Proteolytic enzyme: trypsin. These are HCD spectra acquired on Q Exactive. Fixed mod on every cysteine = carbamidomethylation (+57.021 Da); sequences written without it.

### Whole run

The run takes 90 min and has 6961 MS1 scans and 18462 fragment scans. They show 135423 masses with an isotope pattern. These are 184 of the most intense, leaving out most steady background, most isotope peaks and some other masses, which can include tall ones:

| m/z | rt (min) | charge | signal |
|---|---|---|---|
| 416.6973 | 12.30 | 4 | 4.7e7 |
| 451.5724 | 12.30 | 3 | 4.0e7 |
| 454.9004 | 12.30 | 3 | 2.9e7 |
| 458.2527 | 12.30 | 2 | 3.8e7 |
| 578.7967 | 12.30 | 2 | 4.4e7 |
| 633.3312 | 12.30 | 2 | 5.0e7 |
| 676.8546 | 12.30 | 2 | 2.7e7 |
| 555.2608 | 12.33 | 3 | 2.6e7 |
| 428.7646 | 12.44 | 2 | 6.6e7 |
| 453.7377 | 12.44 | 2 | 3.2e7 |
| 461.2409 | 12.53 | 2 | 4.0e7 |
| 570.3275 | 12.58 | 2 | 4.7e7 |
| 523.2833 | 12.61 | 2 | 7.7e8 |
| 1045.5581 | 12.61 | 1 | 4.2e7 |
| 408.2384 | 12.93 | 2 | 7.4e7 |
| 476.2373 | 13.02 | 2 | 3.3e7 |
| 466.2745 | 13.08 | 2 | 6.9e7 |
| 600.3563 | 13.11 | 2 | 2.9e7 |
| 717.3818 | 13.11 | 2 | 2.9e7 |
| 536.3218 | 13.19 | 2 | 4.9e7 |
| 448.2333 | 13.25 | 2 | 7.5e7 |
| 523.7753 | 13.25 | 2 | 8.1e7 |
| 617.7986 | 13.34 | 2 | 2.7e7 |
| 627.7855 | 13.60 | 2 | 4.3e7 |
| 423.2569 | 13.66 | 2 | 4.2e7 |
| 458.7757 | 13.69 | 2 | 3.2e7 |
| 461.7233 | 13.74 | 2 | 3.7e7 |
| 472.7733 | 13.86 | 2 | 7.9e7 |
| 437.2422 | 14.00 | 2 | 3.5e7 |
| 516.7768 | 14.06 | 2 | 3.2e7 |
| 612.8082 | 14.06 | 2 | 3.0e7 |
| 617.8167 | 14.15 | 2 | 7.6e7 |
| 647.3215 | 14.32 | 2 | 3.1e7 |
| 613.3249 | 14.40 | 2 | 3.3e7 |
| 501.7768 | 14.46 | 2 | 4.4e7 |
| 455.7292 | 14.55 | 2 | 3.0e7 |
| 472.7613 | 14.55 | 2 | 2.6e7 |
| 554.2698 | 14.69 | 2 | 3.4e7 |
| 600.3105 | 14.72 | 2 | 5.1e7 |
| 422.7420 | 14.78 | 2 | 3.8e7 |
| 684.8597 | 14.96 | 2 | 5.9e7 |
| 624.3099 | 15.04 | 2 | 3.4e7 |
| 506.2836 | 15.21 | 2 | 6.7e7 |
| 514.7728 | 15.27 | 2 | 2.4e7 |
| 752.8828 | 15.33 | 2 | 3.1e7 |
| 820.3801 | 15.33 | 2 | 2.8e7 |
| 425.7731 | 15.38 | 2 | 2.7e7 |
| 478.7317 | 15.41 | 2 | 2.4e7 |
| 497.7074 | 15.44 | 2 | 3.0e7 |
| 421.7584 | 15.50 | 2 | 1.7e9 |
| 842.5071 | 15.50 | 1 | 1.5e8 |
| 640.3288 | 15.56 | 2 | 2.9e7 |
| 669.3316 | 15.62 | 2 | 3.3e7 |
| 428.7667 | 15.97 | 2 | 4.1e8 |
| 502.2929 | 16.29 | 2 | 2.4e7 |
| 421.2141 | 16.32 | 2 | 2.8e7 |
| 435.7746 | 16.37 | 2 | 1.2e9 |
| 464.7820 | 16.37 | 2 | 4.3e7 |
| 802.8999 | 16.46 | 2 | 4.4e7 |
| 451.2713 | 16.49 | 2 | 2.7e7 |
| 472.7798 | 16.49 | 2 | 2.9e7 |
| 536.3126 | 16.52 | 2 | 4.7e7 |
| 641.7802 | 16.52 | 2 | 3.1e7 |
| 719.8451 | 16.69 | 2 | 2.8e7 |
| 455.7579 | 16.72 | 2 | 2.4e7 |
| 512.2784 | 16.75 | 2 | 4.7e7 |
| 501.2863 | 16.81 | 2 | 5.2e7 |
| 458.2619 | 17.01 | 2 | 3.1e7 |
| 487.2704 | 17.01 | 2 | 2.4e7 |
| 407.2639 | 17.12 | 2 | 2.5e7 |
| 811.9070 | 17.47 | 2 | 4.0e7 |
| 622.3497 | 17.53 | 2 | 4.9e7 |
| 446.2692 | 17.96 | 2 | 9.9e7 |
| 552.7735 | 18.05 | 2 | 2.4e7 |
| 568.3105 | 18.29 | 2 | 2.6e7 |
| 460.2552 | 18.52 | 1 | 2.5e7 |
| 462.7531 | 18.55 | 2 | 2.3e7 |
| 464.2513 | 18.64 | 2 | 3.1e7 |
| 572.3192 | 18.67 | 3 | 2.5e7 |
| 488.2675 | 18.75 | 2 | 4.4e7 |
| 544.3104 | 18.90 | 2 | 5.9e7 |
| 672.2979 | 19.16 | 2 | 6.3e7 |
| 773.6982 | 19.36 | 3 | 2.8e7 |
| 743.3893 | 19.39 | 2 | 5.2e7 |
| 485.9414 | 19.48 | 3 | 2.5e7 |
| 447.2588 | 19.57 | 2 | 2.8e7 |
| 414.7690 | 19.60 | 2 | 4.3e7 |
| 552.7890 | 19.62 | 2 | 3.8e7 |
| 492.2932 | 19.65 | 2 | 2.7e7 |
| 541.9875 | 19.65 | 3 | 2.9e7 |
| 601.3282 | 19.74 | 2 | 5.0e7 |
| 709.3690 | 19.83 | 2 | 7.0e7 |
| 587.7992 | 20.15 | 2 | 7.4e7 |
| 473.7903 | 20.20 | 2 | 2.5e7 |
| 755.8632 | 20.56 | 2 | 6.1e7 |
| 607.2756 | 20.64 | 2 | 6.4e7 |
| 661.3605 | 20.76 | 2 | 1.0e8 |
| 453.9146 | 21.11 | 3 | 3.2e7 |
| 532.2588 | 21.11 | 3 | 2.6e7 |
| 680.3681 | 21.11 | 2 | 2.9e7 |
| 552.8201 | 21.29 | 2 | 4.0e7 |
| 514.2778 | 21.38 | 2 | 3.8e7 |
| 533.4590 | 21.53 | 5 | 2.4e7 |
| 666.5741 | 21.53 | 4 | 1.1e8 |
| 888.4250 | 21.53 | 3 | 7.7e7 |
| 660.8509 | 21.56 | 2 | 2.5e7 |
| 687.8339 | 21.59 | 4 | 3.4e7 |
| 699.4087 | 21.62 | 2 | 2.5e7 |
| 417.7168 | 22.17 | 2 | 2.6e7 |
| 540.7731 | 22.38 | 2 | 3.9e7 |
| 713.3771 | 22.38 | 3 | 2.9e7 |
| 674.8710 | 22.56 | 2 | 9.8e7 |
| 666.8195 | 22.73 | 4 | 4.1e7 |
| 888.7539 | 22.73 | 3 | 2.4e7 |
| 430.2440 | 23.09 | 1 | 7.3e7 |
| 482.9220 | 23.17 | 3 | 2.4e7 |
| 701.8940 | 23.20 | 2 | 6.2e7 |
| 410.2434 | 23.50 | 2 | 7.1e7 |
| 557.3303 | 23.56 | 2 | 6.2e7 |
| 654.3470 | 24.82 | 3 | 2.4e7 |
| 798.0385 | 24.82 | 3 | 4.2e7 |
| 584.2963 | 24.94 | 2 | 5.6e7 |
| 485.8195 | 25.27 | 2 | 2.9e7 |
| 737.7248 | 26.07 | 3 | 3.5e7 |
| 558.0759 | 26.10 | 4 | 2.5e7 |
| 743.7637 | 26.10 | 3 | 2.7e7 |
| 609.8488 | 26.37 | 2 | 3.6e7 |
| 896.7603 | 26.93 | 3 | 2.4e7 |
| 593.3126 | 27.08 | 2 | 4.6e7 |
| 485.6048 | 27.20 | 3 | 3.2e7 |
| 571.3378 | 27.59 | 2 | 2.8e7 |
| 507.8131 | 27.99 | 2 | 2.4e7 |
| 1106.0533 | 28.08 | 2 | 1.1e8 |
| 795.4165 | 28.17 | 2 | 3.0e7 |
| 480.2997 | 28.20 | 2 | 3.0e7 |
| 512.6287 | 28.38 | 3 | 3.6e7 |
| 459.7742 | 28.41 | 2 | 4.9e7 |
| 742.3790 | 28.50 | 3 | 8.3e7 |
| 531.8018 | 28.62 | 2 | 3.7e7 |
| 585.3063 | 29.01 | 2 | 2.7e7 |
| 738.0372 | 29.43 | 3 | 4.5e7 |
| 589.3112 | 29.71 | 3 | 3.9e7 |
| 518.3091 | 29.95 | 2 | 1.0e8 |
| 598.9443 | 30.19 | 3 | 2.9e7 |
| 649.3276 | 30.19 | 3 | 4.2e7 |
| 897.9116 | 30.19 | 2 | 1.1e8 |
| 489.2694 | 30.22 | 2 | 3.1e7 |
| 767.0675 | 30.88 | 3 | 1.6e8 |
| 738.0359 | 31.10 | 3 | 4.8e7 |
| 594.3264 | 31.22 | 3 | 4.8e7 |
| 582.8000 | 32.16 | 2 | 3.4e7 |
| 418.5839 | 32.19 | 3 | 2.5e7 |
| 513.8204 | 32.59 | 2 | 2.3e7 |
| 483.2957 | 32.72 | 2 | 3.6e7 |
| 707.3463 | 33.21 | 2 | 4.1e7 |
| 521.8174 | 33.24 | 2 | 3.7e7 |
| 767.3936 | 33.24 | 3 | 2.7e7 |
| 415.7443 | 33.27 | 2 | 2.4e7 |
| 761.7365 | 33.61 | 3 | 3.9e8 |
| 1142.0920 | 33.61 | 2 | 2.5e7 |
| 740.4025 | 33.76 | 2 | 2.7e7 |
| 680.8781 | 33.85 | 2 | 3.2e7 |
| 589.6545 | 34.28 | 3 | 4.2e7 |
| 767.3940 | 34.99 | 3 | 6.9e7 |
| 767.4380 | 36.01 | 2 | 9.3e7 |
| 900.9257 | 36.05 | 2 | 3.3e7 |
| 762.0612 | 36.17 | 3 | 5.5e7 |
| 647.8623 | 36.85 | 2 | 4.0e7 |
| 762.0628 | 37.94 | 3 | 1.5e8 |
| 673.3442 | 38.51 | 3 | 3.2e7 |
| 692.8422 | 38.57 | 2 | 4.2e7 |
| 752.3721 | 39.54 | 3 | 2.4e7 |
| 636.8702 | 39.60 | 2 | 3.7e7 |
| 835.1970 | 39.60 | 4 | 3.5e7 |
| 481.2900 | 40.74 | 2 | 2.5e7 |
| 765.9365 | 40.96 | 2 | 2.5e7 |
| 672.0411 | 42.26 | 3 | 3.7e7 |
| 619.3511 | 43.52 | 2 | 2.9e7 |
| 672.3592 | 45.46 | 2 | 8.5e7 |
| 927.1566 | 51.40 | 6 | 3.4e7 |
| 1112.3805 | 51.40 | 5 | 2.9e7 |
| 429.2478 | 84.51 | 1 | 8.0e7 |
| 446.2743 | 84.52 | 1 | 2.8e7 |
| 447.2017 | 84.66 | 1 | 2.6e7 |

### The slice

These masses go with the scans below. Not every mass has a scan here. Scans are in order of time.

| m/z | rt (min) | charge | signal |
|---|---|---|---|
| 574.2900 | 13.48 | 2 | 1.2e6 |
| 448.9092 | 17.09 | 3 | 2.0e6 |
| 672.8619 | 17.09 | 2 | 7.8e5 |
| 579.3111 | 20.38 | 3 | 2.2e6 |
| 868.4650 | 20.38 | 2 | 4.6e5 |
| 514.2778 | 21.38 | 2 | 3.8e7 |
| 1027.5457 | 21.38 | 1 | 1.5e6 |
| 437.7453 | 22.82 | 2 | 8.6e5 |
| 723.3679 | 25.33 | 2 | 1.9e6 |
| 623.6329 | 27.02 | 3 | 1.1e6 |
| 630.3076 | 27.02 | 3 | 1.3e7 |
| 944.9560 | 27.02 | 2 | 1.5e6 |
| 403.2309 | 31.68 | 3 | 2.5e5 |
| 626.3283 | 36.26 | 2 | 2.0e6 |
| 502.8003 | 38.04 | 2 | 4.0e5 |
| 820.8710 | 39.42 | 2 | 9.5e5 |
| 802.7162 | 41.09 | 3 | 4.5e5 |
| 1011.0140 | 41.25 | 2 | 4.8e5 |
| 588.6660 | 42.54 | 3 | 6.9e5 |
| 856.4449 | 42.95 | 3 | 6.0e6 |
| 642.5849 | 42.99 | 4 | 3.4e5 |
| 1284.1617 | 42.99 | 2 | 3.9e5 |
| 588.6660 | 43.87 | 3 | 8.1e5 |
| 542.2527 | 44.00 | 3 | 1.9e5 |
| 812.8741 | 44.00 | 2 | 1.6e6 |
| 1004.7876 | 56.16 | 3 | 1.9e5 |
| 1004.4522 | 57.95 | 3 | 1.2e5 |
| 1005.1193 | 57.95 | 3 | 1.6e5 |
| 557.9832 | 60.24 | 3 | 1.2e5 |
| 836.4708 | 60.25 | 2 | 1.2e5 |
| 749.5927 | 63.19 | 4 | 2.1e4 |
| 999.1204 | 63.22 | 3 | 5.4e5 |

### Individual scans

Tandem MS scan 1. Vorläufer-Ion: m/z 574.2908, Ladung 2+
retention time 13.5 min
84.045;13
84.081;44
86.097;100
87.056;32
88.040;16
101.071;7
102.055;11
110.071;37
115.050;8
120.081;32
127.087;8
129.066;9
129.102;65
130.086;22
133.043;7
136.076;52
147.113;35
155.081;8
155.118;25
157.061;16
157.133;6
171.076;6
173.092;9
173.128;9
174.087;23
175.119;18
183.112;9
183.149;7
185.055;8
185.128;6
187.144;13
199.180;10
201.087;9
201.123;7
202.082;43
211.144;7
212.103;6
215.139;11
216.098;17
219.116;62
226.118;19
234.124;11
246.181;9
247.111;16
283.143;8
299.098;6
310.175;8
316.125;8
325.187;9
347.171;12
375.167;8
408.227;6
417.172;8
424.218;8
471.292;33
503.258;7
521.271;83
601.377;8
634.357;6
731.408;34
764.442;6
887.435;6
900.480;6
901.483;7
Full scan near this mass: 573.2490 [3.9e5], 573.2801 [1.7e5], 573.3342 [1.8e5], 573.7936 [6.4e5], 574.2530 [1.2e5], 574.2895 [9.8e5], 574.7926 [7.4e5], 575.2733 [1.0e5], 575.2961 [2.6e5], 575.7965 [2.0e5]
Best hit: NSNTPLPGGYK [50%] / NSNTPIPGGYK [50%]
I/L variants: identical fragment masses.
Interpreted peaks, taking the likeliest candidate: 84.081 immonium K-NH3 | 86.097 immonium L/I | 87.056 a1 | 115.050 int GG | 127.087 int PG-CO | 129.102 y1-H2O | 130.086 y1-NH3 | 136.076 immonium Y | 147.113 y1 | 155.081 int PG | 174.087 a2 | 183.149 int PL-CO | 185.055 b2-NH3 | 202.082 b2 | 211.144 int PL | 212.103 int PGG | 216.098 int NT | 299.098 b3-NH3 | 310.175 y2 | 316.125 b3 | 325.187 int LPGG | 375.167 int PGGY | 417.172 b4 | 424.218 y4 | 521.271 y5 | 634.357 y6 | 731.408 y7

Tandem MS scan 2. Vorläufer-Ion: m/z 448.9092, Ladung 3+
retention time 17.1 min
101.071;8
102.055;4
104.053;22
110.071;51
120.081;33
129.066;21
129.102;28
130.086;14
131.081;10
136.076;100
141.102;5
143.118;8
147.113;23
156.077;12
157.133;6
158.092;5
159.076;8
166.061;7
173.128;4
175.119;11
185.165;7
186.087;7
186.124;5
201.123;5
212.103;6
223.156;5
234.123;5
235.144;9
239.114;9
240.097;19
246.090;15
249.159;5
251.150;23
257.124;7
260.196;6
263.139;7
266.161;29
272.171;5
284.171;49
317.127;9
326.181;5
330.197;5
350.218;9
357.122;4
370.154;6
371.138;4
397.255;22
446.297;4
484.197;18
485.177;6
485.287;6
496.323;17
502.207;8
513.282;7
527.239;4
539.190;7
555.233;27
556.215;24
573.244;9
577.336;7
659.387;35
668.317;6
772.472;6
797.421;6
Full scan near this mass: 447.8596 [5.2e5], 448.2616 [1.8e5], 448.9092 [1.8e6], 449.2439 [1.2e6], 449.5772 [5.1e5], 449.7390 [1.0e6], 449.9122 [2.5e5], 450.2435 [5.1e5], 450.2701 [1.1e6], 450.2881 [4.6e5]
Best hit: QQMNALYVIHK [99%]
Interpreted peaks: 101.071 a1 | 104.053 immonium M | 110.071 immonium H | 129.102 y1-H2O | 130.086 y1-NH3 | 136.076 immonium Y | 147.113 y1 | 158.092 int NA-CO | 186.087 int NA | 223.156 int IH-CO | 235.144 int YV-CO | 239.114 b2-H2O | 240.097 b2-NH3 | 246.090 int MN | 251.150 int IH | 257.124 b2 | 263.139 int YV | 266.161 y2-H2O | 284.171 y2 | 317.127 int MNA | 330.197 y5^2+ | 350.218 int VIH | 370.154 b3-H2O | 371.138 b3-NH3 | 397.255 y3 | 484.197 b4-H2O | 485.177 b4-NH3 | 496.323 y4 | 502.207 b4 | 513.282 int YVIH | 555.233 b5-H2O | 556.215 b5-NH3 | 573.244 b5 | 659.387 y5 | 668.317 b6-H2O | 772.472 y6

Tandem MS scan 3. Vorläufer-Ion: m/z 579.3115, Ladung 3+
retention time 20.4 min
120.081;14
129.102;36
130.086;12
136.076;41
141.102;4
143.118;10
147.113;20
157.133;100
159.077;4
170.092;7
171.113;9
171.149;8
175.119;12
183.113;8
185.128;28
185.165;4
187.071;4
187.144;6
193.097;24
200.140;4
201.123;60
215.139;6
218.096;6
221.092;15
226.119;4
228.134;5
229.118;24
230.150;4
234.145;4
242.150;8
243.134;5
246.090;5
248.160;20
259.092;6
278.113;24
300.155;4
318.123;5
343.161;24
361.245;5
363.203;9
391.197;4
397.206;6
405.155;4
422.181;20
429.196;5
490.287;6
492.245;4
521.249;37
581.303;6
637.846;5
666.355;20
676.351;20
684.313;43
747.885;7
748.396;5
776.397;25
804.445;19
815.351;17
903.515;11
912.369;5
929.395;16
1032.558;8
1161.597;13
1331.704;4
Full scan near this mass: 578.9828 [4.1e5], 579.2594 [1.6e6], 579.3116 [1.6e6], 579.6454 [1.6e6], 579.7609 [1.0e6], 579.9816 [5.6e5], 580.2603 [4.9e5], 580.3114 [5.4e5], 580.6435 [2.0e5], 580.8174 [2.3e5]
Best hit: ALGYGLEEVKGEELTK [99%]
Interpreted peaks: 129.102 y1-H2O | 130.086 y1-NH3 | 136.076 immonium Y | 143.118 int LG-CO | 147.113 y1 | 157.133 a2 | 159.077 int GE-CO | 171.113 int LG | 185.128 b2 | 187.071 int GE | 187.144 int LT-CO | 193.097 int GY-CO | 215.139 int LT | 221.092 int GY | 230.150 y2-H2O | 242.150 b3 | 243.134 int LE | 248.160 y2 | 259.092 int EE | 278.113 int GYG | 300.155 int GLE | 361.245 y3 | 391.197 int LGYG | 429.196 int GLEE | 490.287 y4 | 581.303 y10^2+ | 637.846 y11^2+ | 666.355 y12^2+ | 676.351 y6 | 747.885 y13^2+ | 776.397 y14^2+ | 804.445 y7 | 903.515 y8 | 1032.558 y9 | 1161.597 y10 | 1331.704 y12
Probably co-isolated: DLNMYVSCR, charge 2, m/z 579.26; its peaks: 175.119 y1 | 229.118 b2 | 343.161 b3 | 422.181 y3 | 521.249 y4 | 684.313 y5 | 815.351 y6 | 929.395 y7

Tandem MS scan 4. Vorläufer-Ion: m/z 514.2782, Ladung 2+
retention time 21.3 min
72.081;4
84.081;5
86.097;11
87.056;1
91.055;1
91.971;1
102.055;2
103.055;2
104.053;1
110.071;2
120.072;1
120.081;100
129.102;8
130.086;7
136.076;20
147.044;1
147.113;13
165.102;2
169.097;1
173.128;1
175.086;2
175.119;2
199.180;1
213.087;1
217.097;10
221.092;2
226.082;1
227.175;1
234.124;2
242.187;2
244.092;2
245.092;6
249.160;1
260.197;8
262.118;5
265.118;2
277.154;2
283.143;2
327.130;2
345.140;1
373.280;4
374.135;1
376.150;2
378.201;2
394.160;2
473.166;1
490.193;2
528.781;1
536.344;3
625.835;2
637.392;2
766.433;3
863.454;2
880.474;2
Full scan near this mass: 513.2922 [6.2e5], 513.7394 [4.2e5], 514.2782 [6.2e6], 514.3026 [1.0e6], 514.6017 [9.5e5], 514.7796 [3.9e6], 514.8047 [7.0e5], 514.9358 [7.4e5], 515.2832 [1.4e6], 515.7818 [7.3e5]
Best hit: FNETYLLK [99%]
Interpreted peaks: 84.081 immonium K-NH3 | 86.097 immonium L/I | 87.056 immonium N | 102.055 immonium E | 120.081 immonium F | 129.102 y1-H2O | 130.086 y1-NH3 | 136.076 immonium Y | 147.113 y1 | 199.180 int LL-CO | 226.082 int NE-H2O | 227.175 int LL | 234.124 a2 | 242.187 y2-H2O | 244.092 int NE | 245.092 b2-NH3 | 249.160 int YL-CO | 260.197 y2 | 262.118 b2 | 265.118 int TY | 277.154 int YL | 327.130 int NET-H2O | 345.140 int NET | 373.280 y3 | 374.135 b3-NH3 | 376.150 int ETY-H2O | 378.201 int TYL | 394.160 int ETY | 536.344 y4 | 637.392 y5 | 766.433 y6 | 863.454 y7-NH3 | 880.474 y7

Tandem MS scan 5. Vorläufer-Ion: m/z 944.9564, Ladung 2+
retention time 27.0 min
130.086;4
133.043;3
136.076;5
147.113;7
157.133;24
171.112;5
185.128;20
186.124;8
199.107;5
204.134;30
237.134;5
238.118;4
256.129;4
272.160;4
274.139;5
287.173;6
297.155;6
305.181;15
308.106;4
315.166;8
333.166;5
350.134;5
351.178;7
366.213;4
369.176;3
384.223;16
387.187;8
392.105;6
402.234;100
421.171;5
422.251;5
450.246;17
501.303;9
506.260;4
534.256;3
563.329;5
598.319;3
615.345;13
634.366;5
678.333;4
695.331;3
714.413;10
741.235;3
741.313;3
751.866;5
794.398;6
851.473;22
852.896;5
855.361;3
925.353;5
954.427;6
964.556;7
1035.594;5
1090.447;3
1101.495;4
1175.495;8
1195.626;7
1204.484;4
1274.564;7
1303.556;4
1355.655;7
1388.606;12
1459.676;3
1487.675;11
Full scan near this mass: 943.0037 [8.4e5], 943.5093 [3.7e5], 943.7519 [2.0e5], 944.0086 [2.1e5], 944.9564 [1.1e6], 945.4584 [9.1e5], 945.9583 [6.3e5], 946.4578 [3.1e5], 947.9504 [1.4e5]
Best hit: ALSDFCCAIHVNVPTGK [99%]
Interpreted peaks: 130.086 y1-NH3 | 133.043 immonium C(cam) | 147.113 y1 | 157.133 a2 | 171.112 int PT-CO | 185.128 b2 | 186.124 y2-H2O | 199.107 int PT | 204.134 y2 | 237.134 int HV | 238.118 int PTG-H2O | 256.129 int PTG | 272.160 b3 | 287.173 y3-H2O | 305.181 y3 | 308.106 int FC | 350.134 int SDF | 351.178 int HVN | 369.176 b4-H2O | 384.223 y4-H2O | 387.187 b4 | 392.105 int CCA | 402.234 y4 | 450.246 int HVNV | 501.303 y5 | 506.260 a5 | 534.256 b5 | 598.319 y11^2+ | 615.345 y6 | 678.333 y12^2+ | 714.413 y7 | 751.866 y13^2+ | 851.473 y8 | 852.896 y15^2+ | 925.353 b8 | 964.556 y9 | 1035.594 y10 | 1175.495 b10 | 1195.626 y11 | 1274.564 b11 | 1355.655 y12 | 1388.606 b12 | 1459.676 a13 | 1487.675 b13

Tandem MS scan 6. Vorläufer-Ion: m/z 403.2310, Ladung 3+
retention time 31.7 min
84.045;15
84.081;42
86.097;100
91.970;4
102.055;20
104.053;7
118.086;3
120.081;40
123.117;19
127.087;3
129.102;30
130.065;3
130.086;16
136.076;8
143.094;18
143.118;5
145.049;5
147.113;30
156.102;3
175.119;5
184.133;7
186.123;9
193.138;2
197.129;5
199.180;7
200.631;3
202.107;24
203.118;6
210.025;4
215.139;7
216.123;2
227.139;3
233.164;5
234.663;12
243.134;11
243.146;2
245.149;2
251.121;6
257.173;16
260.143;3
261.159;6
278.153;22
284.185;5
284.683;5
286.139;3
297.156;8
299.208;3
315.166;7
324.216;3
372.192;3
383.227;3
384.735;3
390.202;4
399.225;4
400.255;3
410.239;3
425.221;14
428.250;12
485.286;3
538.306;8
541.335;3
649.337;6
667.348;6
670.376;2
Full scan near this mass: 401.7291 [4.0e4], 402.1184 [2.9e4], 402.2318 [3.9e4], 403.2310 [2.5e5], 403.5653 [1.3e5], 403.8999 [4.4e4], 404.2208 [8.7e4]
Best hit: GKELLELFMK [99%]
Interpreted peaks: 84.045 immonium E-H2O | 84.081 immonium K-NH3 | 86.097 immonium L/I | 102.055 immonium E | 104.053 immonium M | 120.081 immonium F | 129.102 y1-H2O | 130.086 y1-NH3 | 147.113 y1 | 186.123 b2 | 215.139 int EL-CO | 233.164 int LF-CO | 243.134 int EL | 260.143 y2-H2O | 261.159 int LF | 278.153 y2 | 297.156 b3-H2O | 315.166 b3 | 372.192 int ELF-H2O | 383.227 b7-H2O^2+ | 390.202 int ELF | 400.255 a4 | 410.239 b4-H2O | 425.221 y3 | 428.250 b4 | 538.306 y4 | 541.335 b5 | 649.337 y5-H2O | 667.348 y5 | 670.376 b6

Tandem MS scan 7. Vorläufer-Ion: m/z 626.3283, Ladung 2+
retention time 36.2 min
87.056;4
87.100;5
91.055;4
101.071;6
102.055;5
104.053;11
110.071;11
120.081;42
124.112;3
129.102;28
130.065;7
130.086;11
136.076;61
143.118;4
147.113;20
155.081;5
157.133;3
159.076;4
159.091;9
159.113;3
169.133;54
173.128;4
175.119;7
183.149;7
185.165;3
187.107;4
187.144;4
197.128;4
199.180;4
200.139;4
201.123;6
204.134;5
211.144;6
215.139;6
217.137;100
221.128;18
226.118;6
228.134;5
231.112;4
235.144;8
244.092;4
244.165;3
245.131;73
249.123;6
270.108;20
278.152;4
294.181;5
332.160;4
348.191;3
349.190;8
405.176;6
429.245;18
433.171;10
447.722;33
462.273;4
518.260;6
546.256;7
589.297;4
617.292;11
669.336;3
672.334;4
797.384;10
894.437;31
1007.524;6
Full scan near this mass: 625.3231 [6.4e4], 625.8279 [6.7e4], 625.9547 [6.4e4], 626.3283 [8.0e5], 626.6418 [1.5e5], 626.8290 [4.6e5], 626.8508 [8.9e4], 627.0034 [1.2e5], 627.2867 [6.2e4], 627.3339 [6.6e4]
Best hit: IMLPGDYLAMK [99%]
Interpreted peaks: 104.053 immonium M | 129.102 y1-H2O | 130.086 y1-NH3 | 136.076 immonium Y | 147.113 y1 | 155.081 int PG | 183.149 int LP-CO | 211.144 int LP | 217.137 a2 | 245.131 b2 | 270.108 int PGD | 278.152 y2 | 332.160 y3-NH3 | 348.191 int YLA | 349.190 y3 | 433.171 int PGDY | 447.722 y8^2+ | 462.273 y4 | 546.256 int PGDYL | 617.292 int PGDYLA | 797.384 y7 | 894.437 y8 | 1007.524 y9

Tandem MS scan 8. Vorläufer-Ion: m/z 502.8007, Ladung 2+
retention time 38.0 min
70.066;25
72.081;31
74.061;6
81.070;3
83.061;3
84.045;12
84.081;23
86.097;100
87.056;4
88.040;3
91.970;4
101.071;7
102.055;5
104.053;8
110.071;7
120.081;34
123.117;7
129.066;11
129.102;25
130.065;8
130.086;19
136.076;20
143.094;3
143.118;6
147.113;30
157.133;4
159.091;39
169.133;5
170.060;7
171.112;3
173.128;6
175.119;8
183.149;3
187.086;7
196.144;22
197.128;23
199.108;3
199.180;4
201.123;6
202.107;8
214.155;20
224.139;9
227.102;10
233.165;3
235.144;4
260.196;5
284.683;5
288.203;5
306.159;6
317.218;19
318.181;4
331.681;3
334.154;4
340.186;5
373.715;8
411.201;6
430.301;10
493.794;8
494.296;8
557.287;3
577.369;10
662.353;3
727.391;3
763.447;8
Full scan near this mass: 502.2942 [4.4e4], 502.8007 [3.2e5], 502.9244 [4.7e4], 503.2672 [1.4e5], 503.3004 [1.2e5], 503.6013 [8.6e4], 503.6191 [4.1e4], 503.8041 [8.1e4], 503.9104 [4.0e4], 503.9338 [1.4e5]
Best hit: QIWFIGIK [99%]
Interpreted peaks: 84.045 immonium Q-NH3 | 84.081 immonium K-NH3 | 86.097 immonium L/I | 101.071 a1 | 120.081 immonium F | 129.102 y1-H2O | 130.086 y1-NH3 | 143.118 int IG-CO | 147.113 y1 | 159.091 immonium W | 171.112 int IG | 214.155 a2 | 224.139 b2-H2O | 260.196 y2 | 306.159 int WF-CO | 317.218 y3 | 318.181 int FIG | 334.154 int WF | 373.715 y6-NH3^2+ | 411.201 b3-NH3 | 430.301 y4 | 493.794 p-H2O^2+ | 494.296 p-H2O^2+ 13C | 557.287 b4-H2O | 577.369 y5 | 727.391 b6-H2O | 763.447 y6

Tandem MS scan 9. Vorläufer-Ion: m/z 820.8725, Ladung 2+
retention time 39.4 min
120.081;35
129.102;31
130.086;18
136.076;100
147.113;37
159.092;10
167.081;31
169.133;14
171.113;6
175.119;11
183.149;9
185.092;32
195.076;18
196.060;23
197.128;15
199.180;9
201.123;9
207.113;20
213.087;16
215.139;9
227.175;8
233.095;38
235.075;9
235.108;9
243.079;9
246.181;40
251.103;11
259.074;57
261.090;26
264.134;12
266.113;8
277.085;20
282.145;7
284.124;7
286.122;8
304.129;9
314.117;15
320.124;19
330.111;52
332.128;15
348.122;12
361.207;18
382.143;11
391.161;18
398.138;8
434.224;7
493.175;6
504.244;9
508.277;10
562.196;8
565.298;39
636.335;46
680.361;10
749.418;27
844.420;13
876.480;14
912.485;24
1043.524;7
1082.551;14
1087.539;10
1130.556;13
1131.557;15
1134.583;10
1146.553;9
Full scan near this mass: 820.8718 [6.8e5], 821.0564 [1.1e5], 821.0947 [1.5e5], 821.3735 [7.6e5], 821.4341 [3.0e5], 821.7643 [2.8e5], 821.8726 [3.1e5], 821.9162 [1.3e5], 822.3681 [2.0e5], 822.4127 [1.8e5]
Best hit: EM[Oxidation]AYSMYLAGFDVK [99%]
Interpreted peaks: 120.081 immonium F | 129.102 y1-H2O | 130.086 y1-NH3 | 136.076 immonium Y | 147.113 y1 | 207.113 int AY-CO | 213.087 b2-CH4SO | 235.108 int AY | 246.181 y2 | 251.103 int YS | 259.074 b2-H2O | 277.085 b2 | 284.124 b3-CH4SO | 320.124 a3 | 330.111 b3-H2O | 348.122 b3 | 361.207 y3 | 382.143 int M[Oxidation]AY | 391.161 int AGFD | 493.175 b4-H2O | 508.277 y4 | 565.298 y5 | 636.335 y6 | 749.418 y7 | 912.485 y8 | 1043.524 y9 | 1130.556 y10 | 1131.557 y10 13C

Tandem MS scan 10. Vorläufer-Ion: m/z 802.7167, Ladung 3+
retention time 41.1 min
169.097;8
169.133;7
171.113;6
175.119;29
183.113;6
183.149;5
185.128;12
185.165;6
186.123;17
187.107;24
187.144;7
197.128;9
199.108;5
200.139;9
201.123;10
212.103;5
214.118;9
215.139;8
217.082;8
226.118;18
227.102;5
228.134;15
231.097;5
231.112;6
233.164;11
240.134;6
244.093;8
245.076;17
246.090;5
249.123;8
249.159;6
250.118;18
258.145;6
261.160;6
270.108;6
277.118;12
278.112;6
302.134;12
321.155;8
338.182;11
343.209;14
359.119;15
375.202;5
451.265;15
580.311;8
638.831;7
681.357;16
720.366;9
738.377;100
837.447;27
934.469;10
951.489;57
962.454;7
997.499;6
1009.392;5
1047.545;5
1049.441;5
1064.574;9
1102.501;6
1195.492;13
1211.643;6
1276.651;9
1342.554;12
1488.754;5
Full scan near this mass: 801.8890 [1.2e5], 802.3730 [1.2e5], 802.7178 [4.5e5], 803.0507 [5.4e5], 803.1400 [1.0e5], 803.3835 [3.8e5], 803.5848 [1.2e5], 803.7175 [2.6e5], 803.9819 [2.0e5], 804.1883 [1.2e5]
Best hit: SVDENMDKFEFINVGTELYR [99%]
Interpreted peaks: 169.097 b2-H2O | 175.119 y1 | 186.123 int NV-CO | 187.107 b2 | 200.139 int IN-CO | 214.118 int NV | 217.082 int DE-CO | 228.134 int IN | 231.097 int TE | 233.164 int FI-CO | 240.134 int VGT-H2O | 244.093 int EN | 245.076 int DE | 246.090 int NM | 249.123 int FE-CO | 258.145 int VGT | 261.160 int FI | 277.118 int FE | 302.134 b3 | 321.155 y2-NH3 | 338.182 y2 | 359.119 int DEN | 375.202 int FIN | 451.265 y3 | 580.311 y4 | 681.357 y5 | 720.366 y6-H2O | 738.377 y6 | 837.447 y7 | 934.469 y8-NH3 | 951.489 y8 | 1047.545 y9-NH3 | 1064.574 y9 | 1195.492 b10 | 1211.643 y10 | 1342.554 b11

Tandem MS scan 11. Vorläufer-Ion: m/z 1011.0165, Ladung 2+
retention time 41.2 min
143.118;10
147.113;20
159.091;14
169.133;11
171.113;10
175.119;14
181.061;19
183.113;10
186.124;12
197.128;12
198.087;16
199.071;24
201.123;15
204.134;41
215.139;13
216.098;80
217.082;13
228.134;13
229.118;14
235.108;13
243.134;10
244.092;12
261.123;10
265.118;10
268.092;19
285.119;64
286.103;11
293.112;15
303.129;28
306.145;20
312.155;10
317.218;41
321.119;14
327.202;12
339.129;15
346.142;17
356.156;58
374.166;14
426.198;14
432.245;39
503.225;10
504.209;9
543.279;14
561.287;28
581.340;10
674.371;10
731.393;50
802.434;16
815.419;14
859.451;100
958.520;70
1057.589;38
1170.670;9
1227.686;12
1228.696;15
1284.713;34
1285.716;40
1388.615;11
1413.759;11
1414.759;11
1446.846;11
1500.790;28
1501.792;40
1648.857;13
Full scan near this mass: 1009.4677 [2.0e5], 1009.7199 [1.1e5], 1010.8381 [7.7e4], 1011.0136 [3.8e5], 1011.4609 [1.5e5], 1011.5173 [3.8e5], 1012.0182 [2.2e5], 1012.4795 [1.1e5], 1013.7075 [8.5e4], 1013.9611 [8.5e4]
Best hit: SQSAFSEGGLVVGAGLEDLGK [99%]
Interpreted peaks: 143.118 int GL-CO | 147.113 y1 | 171.113 int GL | 186.124 y2-H2O | 198.087 b2-H2O | 199.071 b2-NH3 | 201.123 int DL-CO | 204.134 y2 | 215.139 int LE-CO | 216.098 b2 | 217.082 int SE | 228.134 int GGL | 229.118 int DL | 235.108 int FS | 243.134 int LE | 244.092 int EGG | 285.119 b3-H2O | 286.103 b3-NH3 | 303.129 b3 | 306.145 int SAF | 317.218 y3 | 327.202 int GGLV | 356.156 b4-H2O | 374.166 b4 | 432.245 y4 | 503.225 b5-H2O | 504.209 b5-NH3 | 543.279 y5-H2O | 561.287 y5 | 674.371 y6 | 731.393 y7 | 802.434 y8 | 859.451 y9 | 958.520 y10 | 1057.589 y11 | 1170.670 y12 | 1227.686 y13 | 1228.696 y13 13C | 1284.713 y14 | 1285.716 y14 13C | 1413.759 y15 | 1414.759 y15 13C | 1500.790 y16 | 1501.792 y16 13C

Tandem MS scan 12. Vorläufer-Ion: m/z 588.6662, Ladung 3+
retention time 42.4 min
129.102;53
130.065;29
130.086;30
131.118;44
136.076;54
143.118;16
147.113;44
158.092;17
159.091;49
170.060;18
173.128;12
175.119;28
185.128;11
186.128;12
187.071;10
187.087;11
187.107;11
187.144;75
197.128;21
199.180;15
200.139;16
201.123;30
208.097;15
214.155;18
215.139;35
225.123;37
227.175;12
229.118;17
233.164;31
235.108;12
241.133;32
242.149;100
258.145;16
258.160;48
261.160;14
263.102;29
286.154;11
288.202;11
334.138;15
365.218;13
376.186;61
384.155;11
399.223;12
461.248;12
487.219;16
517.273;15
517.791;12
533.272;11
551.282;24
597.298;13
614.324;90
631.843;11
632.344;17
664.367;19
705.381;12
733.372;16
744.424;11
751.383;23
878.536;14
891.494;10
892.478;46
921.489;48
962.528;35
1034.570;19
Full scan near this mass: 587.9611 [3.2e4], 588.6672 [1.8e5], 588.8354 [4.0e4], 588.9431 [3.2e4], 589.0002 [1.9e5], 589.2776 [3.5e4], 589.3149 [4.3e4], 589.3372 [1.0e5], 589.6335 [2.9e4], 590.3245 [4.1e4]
Best hit: LQIFDLLGIHPNQQK [99%]
Interpreted peaks: 129.102 y1-H2O | 130.086 y1-NH3 | 147.113 y1 | 214.155 a2 | 225.123 b2-NH3 | 242.149 b2 | 258.145 y2-NH3 | 376.186 int IFD | 399.223 int DLLG | 461.248 y8^2+ | 517.273 y4 | 517.791 y9^2+ | 597.298 y5-NH3 | 614.324 y5 | 631.843 y11^2+ | 632.344 y11^2+ 13C | 705.381 y12^2+ | 751.383 y6 | 921.489 y8 | 1034.570 y9

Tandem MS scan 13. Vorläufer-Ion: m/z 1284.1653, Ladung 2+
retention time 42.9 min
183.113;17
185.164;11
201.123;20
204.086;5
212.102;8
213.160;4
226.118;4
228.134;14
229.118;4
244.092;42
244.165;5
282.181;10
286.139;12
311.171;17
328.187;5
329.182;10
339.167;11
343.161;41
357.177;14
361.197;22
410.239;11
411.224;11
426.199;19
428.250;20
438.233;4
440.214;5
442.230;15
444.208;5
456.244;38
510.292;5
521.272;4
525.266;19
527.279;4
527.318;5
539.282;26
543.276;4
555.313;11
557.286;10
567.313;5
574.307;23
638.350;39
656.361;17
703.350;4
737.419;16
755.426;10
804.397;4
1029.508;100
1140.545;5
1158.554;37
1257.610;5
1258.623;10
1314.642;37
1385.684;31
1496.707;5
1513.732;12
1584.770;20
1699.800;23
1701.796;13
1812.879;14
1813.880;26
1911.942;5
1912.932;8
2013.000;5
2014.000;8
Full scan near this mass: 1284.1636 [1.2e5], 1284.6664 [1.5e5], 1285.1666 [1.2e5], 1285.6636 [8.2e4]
Best hit: VLDGAVTVLDAQAGVEPQTENVWR [99%]
Interpreted peaks: 183.113 int VT-H2O | 185.164 a2 | 201.123 int VT | 213.160 b2 | 226.118 int PQ | 228.134 int GAV | 229.118 int LD | 244.092 int EN | 286.139 int LDG | 328.187 b3 | 329.182 int GAVT | 343.161 int ENV | 357.177 int LDGA | 361.197 y2 | 428.250 a5 | 438.233 b5-H2O | 444.208 int TENV | 456.244 b5 | 527.318 a6 | 555.313 b6 | 557.286 y4-NH3 | 574.307 y4 | 638.350 b7-H2O | 656.361 b7 | 703.350 y5 | 737.419 b8-H2O | 755.426 b8 | 804.397 y6 | 1029.508 y8 | 1140.545 y9-H2O | 1158.554 y9 | 1257.610 y10 | 1314.642 y11 | 1385.684 y12 | 1496.707 y13-NH3 | 1513.732 y13 | 1584.770 y14 | 1699.800 y15 | 1812.879 y16 | 1813.880 y16 13C | 1911.942 y17 | 1912.932 y17 13C | 2013.000 y18 | 2014.000 y18 13C

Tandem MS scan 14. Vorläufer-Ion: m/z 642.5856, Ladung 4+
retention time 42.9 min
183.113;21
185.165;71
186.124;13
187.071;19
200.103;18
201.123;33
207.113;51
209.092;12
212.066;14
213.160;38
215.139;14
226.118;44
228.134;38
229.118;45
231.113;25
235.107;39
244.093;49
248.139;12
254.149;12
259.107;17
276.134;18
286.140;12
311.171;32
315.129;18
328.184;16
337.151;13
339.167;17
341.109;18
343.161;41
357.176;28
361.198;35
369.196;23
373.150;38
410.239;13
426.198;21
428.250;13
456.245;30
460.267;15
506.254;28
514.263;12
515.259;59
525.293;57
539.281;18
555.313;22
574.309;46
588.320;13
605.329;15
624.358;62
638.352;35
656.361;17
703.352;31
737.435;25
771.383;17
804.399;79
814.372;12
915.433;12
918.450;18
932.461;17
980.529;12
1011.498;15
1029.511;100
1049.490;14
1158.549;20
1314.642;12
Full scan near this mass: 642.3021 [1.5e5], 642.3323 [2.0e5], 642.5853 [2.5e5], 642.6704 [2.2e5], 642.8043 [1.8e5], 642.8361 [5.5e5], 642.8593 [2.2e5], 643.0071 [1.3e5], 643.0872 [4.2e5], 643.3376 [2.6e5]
Same neutral mass as scan 13, in a different charge state and at about the same time. Shared peaks include that scan's b7, y2, y4, y5, y6, y8, y9 and y11.
Best hit: VLDGAVTVLDAQAGVEPQTENVWR [99%]
Interpreted peaks: 185.165 a2 | 213.160 b2 | 228.134 int GAV | 244.093 int DGA | 286.140 int LDG | 315.129 int DAQ | 328.184 b3 | 343.161 int ENV | 357.176 int LDGA | 361.198 y2 | 428.250 a5 | 456.245 b5 | 460.267 y3 | 506.254 y8-H2O^2+ | 515.259 y8^2+ | 555.313 b6 | 574.309 y4 | 638.352 b7-H2O | 656.361 b7 | 703.352 y5 | 804.399 y6 | 915.433 y7-NH3 | 932.461 y7 | 1011.498 y8-H2O | 1029.511 y8 | 1158.549 y9 | 1314.642 y11

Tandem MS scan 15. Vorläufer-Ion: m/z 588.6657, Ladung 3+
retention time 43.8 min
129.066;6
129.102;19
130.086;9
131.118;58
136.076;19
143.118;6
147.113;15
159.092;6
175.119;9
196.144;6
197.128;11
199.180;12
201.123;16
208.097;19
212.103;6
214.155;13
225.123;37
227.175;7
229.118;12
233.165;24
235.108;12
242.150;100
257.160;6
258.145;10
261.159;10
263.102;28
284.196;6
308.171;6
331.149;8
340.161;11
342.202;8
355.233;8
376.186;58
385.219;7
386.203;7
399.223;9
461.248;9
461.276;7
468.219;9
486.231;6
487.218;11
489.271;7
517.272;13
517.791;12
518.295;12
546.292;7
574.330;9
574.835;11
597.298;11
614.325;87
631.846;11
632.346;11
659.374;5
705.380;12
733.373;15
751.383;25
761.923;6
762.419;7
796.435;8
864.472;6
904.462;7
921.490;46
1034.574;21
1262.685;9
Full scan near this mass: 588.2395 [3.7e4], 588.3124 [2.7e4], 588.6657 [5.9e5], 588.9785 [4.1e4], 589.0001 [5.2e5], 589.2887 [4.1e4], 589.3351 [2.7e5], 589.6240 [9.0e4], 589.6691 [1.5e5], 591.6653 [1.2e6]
The same precursor as scan 12. Recurring here: that scan's y5, y6, y8, y8^2+, y9, y9^2+, y11^2+ and y12^2+.
Best hit: LQIFDLLGIHPNQQK [99%]
Interpreted peaks: 129.102 y1-H2O | 130.086 y1-NH3 | 147.113 y1 | 199.180 int LL-CO | 201.123 int DL-CO | 212.103 int PN | 214.155 a2 | 225.123 b2-NH3 | 227.175 int LL | 229.118 int DL | 233.165 int IF-CO | 235.108 int FD-CO | 242.150 b2 | 257.160 y2-H2O | 258.145 y2-NH3 | 261.159 int IF | 263.102 int FD | 284.196 int LLG | 308.171 int GIH | 340.161 int PNQ | 342.202 int DLL | 355.233 b3 | 376.186 int IFD | 385.219 y3-H2O | 386.203 y3-NH3 | 399.223 int DLLG | 461.248 y8^2+ | 468.219 int PNQQ | 489.271 int IFDL | 517.272 y4 | 517.791 y9^2+ | 518.295 y9^2+ 13C | 574.330 y10^2+ | 574.835 y10^2+ 13C | 597.298 y5-NH3 | 614.325 y5 | 631.846 y11^2+ | 632.346 y11^2+ 13C | 705.380 y12^2+ | 751.383 y6 | 761.923 y13^2+ | 762.419 y13^2+ 13C | 864.472 y7 | 904.462 y8-NH3 | 921.490 y8 | 1034.574 y9 | 1262.685 y11

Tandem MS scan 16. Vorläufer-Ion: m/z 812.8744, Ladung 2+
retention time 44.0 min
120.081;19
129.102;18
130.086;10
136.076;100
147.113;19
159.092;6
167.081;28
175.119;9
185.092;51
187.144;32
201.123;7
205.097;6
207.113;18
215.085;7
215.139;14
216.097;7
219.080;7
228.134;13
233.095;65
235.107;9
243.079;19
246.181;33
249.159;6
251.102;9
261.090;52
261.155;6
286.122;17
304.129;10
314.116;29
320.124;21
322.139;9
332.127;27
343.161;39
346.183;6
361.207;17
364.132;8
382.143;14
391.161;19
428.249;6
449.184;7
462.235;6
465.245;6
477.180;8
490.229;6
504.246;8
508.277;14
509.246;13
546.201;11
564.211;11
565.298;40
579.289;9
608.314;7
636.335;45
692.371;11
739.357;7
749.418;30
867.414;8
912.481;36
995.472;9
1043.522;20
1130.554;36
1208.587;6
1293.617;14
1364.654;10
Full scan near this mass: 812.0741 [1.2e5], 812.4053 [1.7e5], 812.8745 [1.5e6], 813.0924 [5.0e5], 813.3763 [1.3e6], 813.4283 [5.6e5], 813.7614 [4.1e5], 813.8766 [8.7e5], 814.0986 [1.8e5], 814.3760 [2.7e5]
Compared with scan 9, the neutral mass is about 16.00 Da lighter. The peaks in common include that scan's y3, y4, y5, y6, y7, y8, y9 and y10. Shifted by that mass: scan 9's b2 to 261.090, b3 to 332.127.
Best hit: EMAYSMYLAGFDVK [99%]
Interpreted peaks: 120.081 immonium F | 129.102 y1-H2O | 130.086 y1-NH3 | 136.076 immonium Y | 147.113 y1 | 205.097 int GF | 207.113 int AY-CO | 219.080 int SM | 233.095 a2 | 235.107 int AY | 243.079 b2-H2O | 246.181 y2 | 251.102 int YS | 261.090 b2 | 304.129 a3 | 314.116 b3-H2O | 320.124 int GFD | 322.139 int AYS | 332.127 b3 | 361.207 y3 | 364.132 int YSM-H2O | 382.143 int YSM | 391.161 int AGFD | 477.180 b4-H2O | 508.277 y4 | 564.211 b5-H2O | 565.298 y5 | 636.335 y6 | 749.418 y7 | 912.481 y8 | 1043.522 y9 | 1130.554 y10 | 1293.617 y11 | 1364.654 y12

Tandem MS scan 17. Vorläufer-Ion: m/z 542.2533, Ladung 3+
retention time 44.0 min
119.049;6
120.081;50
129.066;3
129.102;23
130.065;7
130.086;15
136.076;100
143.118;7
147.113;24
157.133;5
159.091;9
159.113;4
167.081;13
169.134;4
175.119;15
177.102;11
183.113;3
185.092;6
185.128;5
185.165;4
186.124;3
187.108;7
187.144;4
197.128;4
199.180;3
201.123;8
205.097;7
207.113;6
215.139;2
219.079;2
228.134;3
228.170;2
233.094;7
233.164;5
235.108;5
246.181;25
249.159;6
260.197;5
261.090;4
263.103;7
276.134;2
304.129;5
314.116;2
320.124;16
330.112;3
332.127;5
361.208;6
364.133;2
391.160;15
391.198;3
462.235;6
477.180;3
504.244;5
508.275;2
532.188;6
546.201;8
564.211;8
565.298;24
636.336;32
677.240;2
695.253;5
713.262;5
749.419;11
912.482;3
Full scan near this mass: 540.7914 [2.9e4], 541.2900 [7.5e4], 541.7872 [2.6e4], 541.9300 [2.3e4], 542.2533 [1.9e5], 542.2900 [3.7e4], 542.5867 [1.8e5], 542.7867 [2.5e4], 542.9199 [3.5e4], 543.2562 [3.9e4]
The same neutral mass as scan 16, at another charge and at about the same time. Recurring here: scan 16's y1, y2, y3, y4, y5, y6, y7 and y8.
Best hit: EMAYSMYLAGFDVK [99%]
Interpreted peaks: 120.081 immonium F | 129.066 int AG | 129.102 y1-H2O | 130.086 y1-NH3 | 136.076 immonium Y | 147.113 y1 | 157.133 int LA-CO | 177.102 int GF-CO | 185.128 int LA | 205.097 int GF | 207.113 int AY-CO | 219.079 int SM | 228.170 y2-H2O | 233.094 a2 | 235.108 int AY | 246.181 y2 | 261.090 b2 | 263.103 int FD | 276.134 int AGF | 304.129 a3 | 314.116 b3-H2O | 320.124 int GFD | 332.127 b3 | 361.208 y3 | 391.160 int AGFD | 477.180 b4-H2O | 508.275 y4 | 564.211 b5-H2O | 565.298 y5 | 636.336 y6 | 695.253 b6-H2O | 713.262 b6 | 749.419 y7 | 912.482 y8

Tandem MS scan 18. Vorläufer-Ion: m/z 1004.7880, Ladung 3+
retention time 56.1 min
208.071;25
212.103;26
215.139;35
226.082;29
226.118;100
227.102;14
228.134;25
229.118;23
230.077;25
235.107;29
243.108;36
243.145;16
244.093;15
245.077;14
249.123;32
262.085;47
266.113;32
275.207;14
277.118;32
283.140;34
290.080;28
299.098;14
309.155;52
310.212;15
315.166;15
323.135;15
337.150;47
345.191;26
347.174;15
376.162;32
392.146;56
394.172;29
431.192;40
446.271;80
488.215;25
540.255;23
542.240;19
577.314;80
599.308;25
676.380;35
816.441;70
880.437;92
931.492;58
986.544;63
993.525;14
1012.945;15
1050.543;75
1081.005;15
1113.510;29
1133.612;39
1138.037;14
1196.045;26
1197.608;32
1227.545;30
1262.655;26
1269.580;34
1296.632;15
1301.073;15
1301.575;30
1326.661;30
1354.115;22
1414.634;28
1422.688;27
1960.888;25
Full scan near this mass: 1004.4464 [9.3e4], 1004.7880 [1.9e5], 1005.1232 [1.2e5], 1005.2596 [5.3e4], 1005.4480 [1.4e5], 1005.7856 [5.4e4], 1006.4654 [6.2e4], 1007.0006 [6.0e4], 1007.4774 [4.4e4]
Best hit: GQGPAFDNSLFEDFCEFGLGM[Oxidation]VMGNKK via the M+1 peak [95%]
Interpreted peaks: 226.082 b3-NH3 | 226.118 int GPA | 228.134 int GLG | 243.108 b3 | 275.207 y2 | 283.140 int QGP | 315.166 int NSL | 323.135 b4-NH3 | 392.146 int FED | 394.172 b5-NH3 | 431.192 int PAFD | 446.271 y4 | 540.255 b6-H2O | 577.314 y5 | 599.308 y11^2+ | 676.380 y6 | 816.441 y8-CH4SO | 880.437 y8 | 986.544 y10-CH4SO | 993.525 y9 | 1012.945 y17^2+ | 1050.543 y10 | 1133.612 y11-CH4SO | 1197.608 y11 | 1227.545 y21^2+ | 1262.655 y12-CH4SO | 1301.073 y22^2+ | 1301.575 y22^2+ 13C | 1326.661 y12 | 1422.688 y13-CH4SO | 1960.888 y17-CH4SO

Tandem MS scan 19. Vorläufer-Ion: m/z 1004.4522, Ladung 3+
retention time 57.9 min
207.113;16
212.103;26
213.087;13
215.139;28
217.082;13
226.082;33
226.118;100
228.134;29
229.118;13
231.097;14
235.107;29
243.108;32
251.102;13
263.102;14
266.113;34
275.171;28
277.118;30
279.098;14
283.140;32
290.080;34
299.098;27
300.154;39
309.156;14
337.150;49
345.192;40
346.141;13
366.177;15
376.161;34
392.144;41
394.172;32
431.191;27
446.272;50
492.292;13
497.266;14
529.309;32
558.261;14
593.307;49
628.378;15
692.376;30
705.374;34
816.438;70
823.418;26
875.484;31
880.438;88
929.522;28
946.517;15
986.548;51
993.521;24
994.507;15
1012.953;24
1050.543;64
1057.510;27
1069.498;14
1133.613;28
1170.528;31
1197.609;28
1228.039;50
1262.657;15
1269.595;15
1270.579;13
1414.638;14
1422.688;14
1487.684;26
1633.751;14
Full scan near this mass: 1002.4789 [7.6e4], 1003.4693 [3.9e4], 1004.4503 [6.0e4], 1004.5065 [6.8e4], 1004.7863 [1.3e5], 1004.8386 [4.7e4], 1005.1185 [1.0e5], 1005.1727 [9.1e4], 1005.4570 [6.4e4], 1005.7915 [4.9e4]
Best hit: GQGPAFDNSLFEDFCEFGLGMVM[Oxidation]GNKK [99%]
Interpreted peaks: 226.082 b3-NH3 | 226.118 int GPA | 228.134 int GLG | 243.108 b3 | 283.140 int QGP | 392.144 int FED | 394.172 b5-NH3 | 431.191 int PAFD | 446.272 y4 | 497.266 y9^2+ | 529.309 y5-CH4SO | 558.261 b6 | 593.307 y5 | 628.378 y6-CH4SO | 692.376 y6 | 816.438 y8-CH4SO | 823.418 y7 | 880.438 y8 | 929.522 y9-CH4SO | 986.548 y10-CH4SO | 993.521 y9 | 1012.953 y17^2+ | 1050.543 y10 | 1069.498 y18^2+ | 1133.613 y11-CH4SO | 1197.609 y11 | 1262.657 y12-CH4SO | 1422.688 y13-CH4SO | 1633.751 y14

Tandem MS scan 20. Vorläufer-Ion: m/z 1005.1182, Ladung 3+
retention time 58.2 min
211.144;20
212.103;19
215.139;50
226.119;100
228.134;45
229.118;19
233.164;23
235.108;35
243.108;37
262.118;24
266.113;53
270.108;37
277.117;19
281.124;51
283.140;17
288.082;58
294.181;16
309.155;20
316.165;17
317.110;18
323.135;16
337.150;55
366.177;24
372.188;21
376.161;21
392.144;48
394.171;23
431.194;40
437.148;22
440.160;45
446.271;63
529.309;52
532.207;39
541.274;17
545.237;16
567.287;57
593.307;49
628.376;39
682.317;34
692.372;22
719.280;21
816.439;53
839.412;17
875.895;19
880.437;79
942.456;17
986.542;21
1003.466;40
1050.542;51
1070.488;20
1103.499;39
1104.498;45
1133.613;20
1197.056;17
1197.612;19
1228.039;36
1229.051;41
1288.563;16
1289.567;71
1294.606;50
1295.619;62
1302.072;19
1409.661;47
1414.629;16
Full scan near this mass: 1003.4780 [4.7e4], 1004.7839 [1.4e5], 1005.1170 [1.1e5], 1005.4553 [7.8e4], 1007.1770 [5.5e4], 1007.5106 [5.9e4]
Best hit: GQGPAFDN[Deamidated]SLFEDFCEFGLGMVM[Oxidation]GNKK via the M+1 peak [75%] / GQGPAFDNSLFEDFCEFGLGMVM[Oxidation]GNKK via the M+2 peak [10%]
Deamidation and a 13C precursor both add about 1 Da.
Interpreted peaks, taking the likeliest candidate: 243.108 b3 | 323.135 b4-NH3 | 394.171 b5-NH3 | 446.271 y4 | 529.309 y5-CH4SO | 593.307 y5 | 628.376 y6-CH4SO | 692.372 y6 | 816.439 y8-CH4SO | 880.437 y8 | 986.542 y10-CH4SO | 1050.542 y10 | 1104.498 y19-NH3^2+ | 1133.613 y11-CH4SO | 1197.612 y11 | 1228.039 y21^2+

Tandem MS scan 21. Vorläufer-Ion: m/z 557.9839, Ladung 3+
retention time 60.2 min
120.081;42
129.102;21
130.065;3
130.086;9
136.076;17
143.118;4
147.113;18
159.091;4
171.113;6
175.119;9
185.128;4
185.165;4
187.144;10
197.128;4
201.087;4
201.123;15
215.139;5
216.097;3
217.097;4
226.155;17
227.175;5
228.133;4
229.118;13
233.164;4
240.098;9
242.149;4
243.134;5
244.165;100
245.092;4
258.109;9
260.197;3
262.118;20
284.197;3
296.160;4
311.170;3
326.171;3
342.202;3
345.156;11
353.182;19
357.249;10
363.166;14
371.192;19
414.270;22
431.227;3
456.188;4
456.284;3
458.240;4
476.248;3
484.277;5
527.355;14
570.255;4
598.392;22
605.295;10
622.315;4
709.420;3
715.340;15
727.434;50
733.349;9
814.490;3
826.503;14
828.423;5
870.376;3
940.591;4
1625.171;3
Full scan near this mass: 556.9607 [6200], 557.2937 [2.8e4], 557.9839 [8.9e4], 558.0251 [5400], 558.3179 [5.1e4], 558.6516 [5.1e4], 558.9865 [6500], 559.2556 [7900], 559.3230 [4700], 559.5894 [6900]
Best hit: FNTIEQLVEAIGLPK [99%]
Interpreted peaks: 120.081 immonium F | 129.102 y1-H2O | 130.086 y1-NH3 | 143.118 int IG-CO | 147.113 y1 | 171.113 int IG | 185.128 int AI | 187.144 int TI-CO | 197.128 int TI-H2O | 201.087 int EA | 201.123 int VE-CO | 215.139 int TI | 216.097 int NT | 226.155 y2-H2O | 229.118 int VE | 240.098 int EQ-H2O | 242.149 int QL | 243.134 int IE | 244.165 y2 | 245.092 b2-NH3 | 258.109 int EQ | 262.118 b2 | 284.197 int IGL | 342.202 int LVE | 345.156 b3-H2O | 353.182 int IEQ-H2O | 357.249 y3 | 363.166 b3 | 371.192 int IEQ | 414.270 y4 | 458.240 b4-H2O | 476.248 b4 | 484.277 int IEQL | 527.355 y5 | 598.392 y6 | 605.295 b5 | 709.420 y7-H2O | 715.340 b6-H2O | 727.434 y7 | 733.349 b6 | 826.503 y8 | 828.423 b7-H2O

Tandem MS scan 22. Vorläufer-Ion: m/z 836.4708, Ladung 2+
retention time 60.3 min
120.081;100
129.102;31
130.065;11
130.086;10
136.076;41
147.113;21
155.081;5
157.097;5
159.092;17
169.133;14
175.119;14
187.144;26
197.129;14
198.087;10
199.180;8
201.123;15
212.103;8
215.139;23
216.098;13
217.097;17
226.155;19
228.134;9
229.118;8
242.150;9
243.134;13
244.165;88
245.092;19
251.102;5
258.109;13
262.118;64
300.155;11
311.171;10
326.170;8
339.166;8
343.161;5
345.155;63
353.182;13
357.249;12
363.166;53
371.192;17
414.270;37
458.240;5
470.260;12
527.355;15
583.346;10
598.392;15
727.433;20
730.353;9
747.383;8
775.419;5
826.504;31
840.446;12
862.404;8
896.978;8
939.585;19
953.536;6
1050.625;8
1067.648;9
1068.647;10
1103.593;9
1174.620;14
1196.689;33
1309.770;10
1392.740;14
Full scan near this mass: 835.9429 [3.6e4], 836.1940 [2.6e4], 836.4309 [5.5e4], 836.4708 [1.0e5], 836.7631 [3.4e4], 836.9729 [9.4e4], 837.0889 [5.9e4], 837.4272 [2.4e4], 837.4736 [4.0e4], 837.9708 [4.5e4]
Same neutral mass as scan 21, in a different charge state and at about the same time. The peaks in common include scan 21's y1, y2, y3, y4, y5, y6, y7 and y8.
Best hit: FNTIEQLVEAIGLPK [99%]
Interpreted peaks: 120.081 immonium F | 129.102 y1-H2O | 130.086 y1-NH3 | 147.113 y1 | 187.144 int TI-CO | 197.129 int TI-H2O | 198.087 int NT-H2O | 201.123 int VE-CO | 215.139 int TI | 216.098 int NT | 226.155 y2-H2O | 229.118 int VE | 242.150 int QL | 243.134 int IE | 244.165 y2 | 245.092 b2-NH3 | 258.109 int EQ | 262.118 b2 | 300.155 int VEA | 345.155 b3-H2O | 353.182 int IEQ-H2O | 357.249 y3 | 363.166 b3 | 371.192 int IEQ | 414.270 y4 | 458.240 b4-H2O | 470.260 int EQLV | 527.355 y5 | 598.392 y6 | 727.433 y7 | 826.504 y8 | 939.585 y9 | 1050.625 y10-NH3 | 1067.648 y10 | 1068.647 y10 13C | 1196.689 y11 | 1309.770 y12

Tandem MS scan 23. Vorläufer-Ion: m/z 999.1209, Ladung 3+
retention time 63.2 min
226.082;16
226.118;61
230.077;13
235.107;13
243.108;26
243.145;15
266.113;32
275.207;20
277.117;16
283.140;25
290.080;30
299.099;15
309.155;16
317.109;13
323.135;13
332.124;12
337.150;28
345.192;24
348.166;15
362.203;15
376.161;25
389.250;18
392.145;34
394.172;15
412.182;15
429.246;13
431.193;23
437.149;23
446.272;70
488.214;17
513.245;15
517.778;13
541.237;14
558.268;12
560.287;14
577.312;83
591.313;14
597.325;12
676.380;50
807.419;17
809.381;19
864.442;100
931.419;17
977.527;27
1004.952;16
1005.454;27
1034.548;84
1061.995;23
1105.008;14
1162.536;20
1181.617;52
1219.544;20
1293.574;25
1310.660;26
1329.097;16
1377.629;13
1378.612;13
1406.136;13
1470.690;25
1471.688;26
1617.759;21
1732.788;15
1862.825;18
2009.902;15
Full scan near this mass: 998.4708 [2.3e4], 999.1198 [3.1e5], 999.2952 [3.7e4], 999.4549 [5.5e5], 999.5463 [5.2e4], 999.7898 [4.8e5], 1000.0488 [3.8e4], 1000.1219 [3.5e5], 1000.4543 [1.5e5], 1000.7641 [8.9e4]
Compared with scan 19, the neutral mass is about 15.99 Da lighter. The peaks in common include that scan's b3, b6 and y4. Shifted by that mass: scan 19's y5 to 577.312, y6 to 676.380, y7 to 807.419, y8 to 864.442, y9 to 977.527.
Best hit: GQGPAFDNSLFEDFCEFGLGMVMGNKK [99%]
Interpreted peaks: 226.082 b3-NH3 | 226.118 int GPA | 230.077 int DN | 243.108 b3 | 243.145 int NK | 275.207 y2 | 277.117 int FE | 283.140 int QGP | 290.080 int CE | 299.099 int DNS-H2O | 317.109 int DNS | 323.135 b4-NH3 | 389.250 y3 | 392.145 int FED | 394.172 b5-NH3 | 429.246 y4-NH3 | 431.193 int PAFD | 437.149 int FCE | 446.272 y4 | 517.778 y10^2+ | 541.237 b6-NH3 | 558.268 b6 | 560.287 y5-NH3 | 577.312 y5 | 591.313 y11^2+ | 676.380 y6 | 807.419 y7 | 809.381 y14^2+ | 864.442 y8 | 931.419 y16^2+ | 977.527 y9 | 1004.952 y17^2+ | 1005.454 y17^2+ 13C | 1034.548 y10 | 1105.008 y19^2+ | 1181.617 y11 | 1219.544 y21^2+ | 1310.660 y12 | 1470.690 y13 | 1471.688 y13 13C | 1617.759 y14 | 1732.788 y15

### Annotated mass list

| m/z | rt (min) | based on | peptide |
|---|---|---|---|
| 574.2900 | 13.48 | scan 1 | NSNTPLPGGYK (I or L uncertain) |
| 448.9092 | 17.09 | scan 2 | QQMNALYVIHK |
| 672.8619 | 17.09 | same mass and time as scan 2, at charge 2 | QQMNALYVIHK |
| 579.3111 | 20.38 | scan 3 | ALGYGLEEVKGEELTK |
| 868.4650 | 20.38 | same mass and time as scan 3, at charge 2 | ALGYGLEEVKGEELTK |
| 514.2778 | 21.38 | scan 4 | FNETYLLK |
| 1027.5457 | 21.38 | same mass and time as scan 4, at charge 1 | FNETYLLK |
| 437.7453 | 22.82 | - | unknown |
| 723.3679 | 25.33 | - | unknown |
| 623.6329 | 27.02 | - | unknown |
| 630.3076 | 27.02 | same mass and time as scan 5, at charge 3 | ALSDFCCAIHVNVPTGK |
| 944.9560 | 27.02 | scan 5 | ALSDFCCAIHVNVPTGK |
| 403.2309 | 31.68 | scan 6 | GKELLELFMK |
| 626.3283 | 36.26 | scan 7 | IMLPGDYLAMK |
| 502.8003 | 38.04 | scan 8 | QIWFIGIK |
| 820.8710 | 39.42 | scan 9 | EM[Oxidation]AYSMYLAGFDVK |
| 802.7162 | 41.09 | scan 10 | SVDENMDKFEFINVGTELYR |
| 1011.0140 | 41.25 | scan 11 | SQSAFSEGGLVVGAGLEDLGK |
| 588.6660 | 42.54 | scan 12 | LQIFDLLGIHPNQQK |
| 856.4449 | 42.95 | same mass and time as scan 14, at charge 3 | VLDGAVTVLDAQAGVEPQTENVWR |
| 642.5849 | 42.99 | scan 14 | VLDGAVTVLDAQAGVEPQTENVWR |
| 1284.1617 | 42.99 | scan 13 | VLDGAVTVLDAQAGVEPQTENVWR |
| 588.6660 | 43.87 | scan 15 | LQIFDLLGIHPNQQK |
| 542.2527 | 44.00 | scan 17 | EMAYSMYLAGFDVK |
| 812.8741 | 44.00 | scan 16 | EMAYSMYLAGFDVK |
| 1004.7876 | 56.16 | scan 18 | GQGPAFDNSLFEDFCEFGLGM[Oxidation]VMGNKK via the M+1 peak |
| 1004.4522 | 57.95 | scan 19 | GQGPAFDNSLFEDFCEFGLGMVM[Oxidation]GNKK |
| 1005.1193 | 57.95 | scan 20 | GQGPAFDN[Deamidated]SLFEDFCEFGLGMVM[Oxidation]GNKK via the M+1 peak (uncertain) |
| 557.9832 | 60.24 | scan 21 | FNTIEQLVEAIGLPK |
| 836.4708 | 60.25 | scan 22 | FNTIEQLVEAIGLPK |
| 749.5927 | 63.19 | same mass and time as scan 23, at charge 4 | GQGPAFDNSLFEDFCEFGLGMVMGNKK |
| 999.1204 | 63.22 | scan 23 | GQGPAFDNSLFEDFCEFGLGMVMGNKK |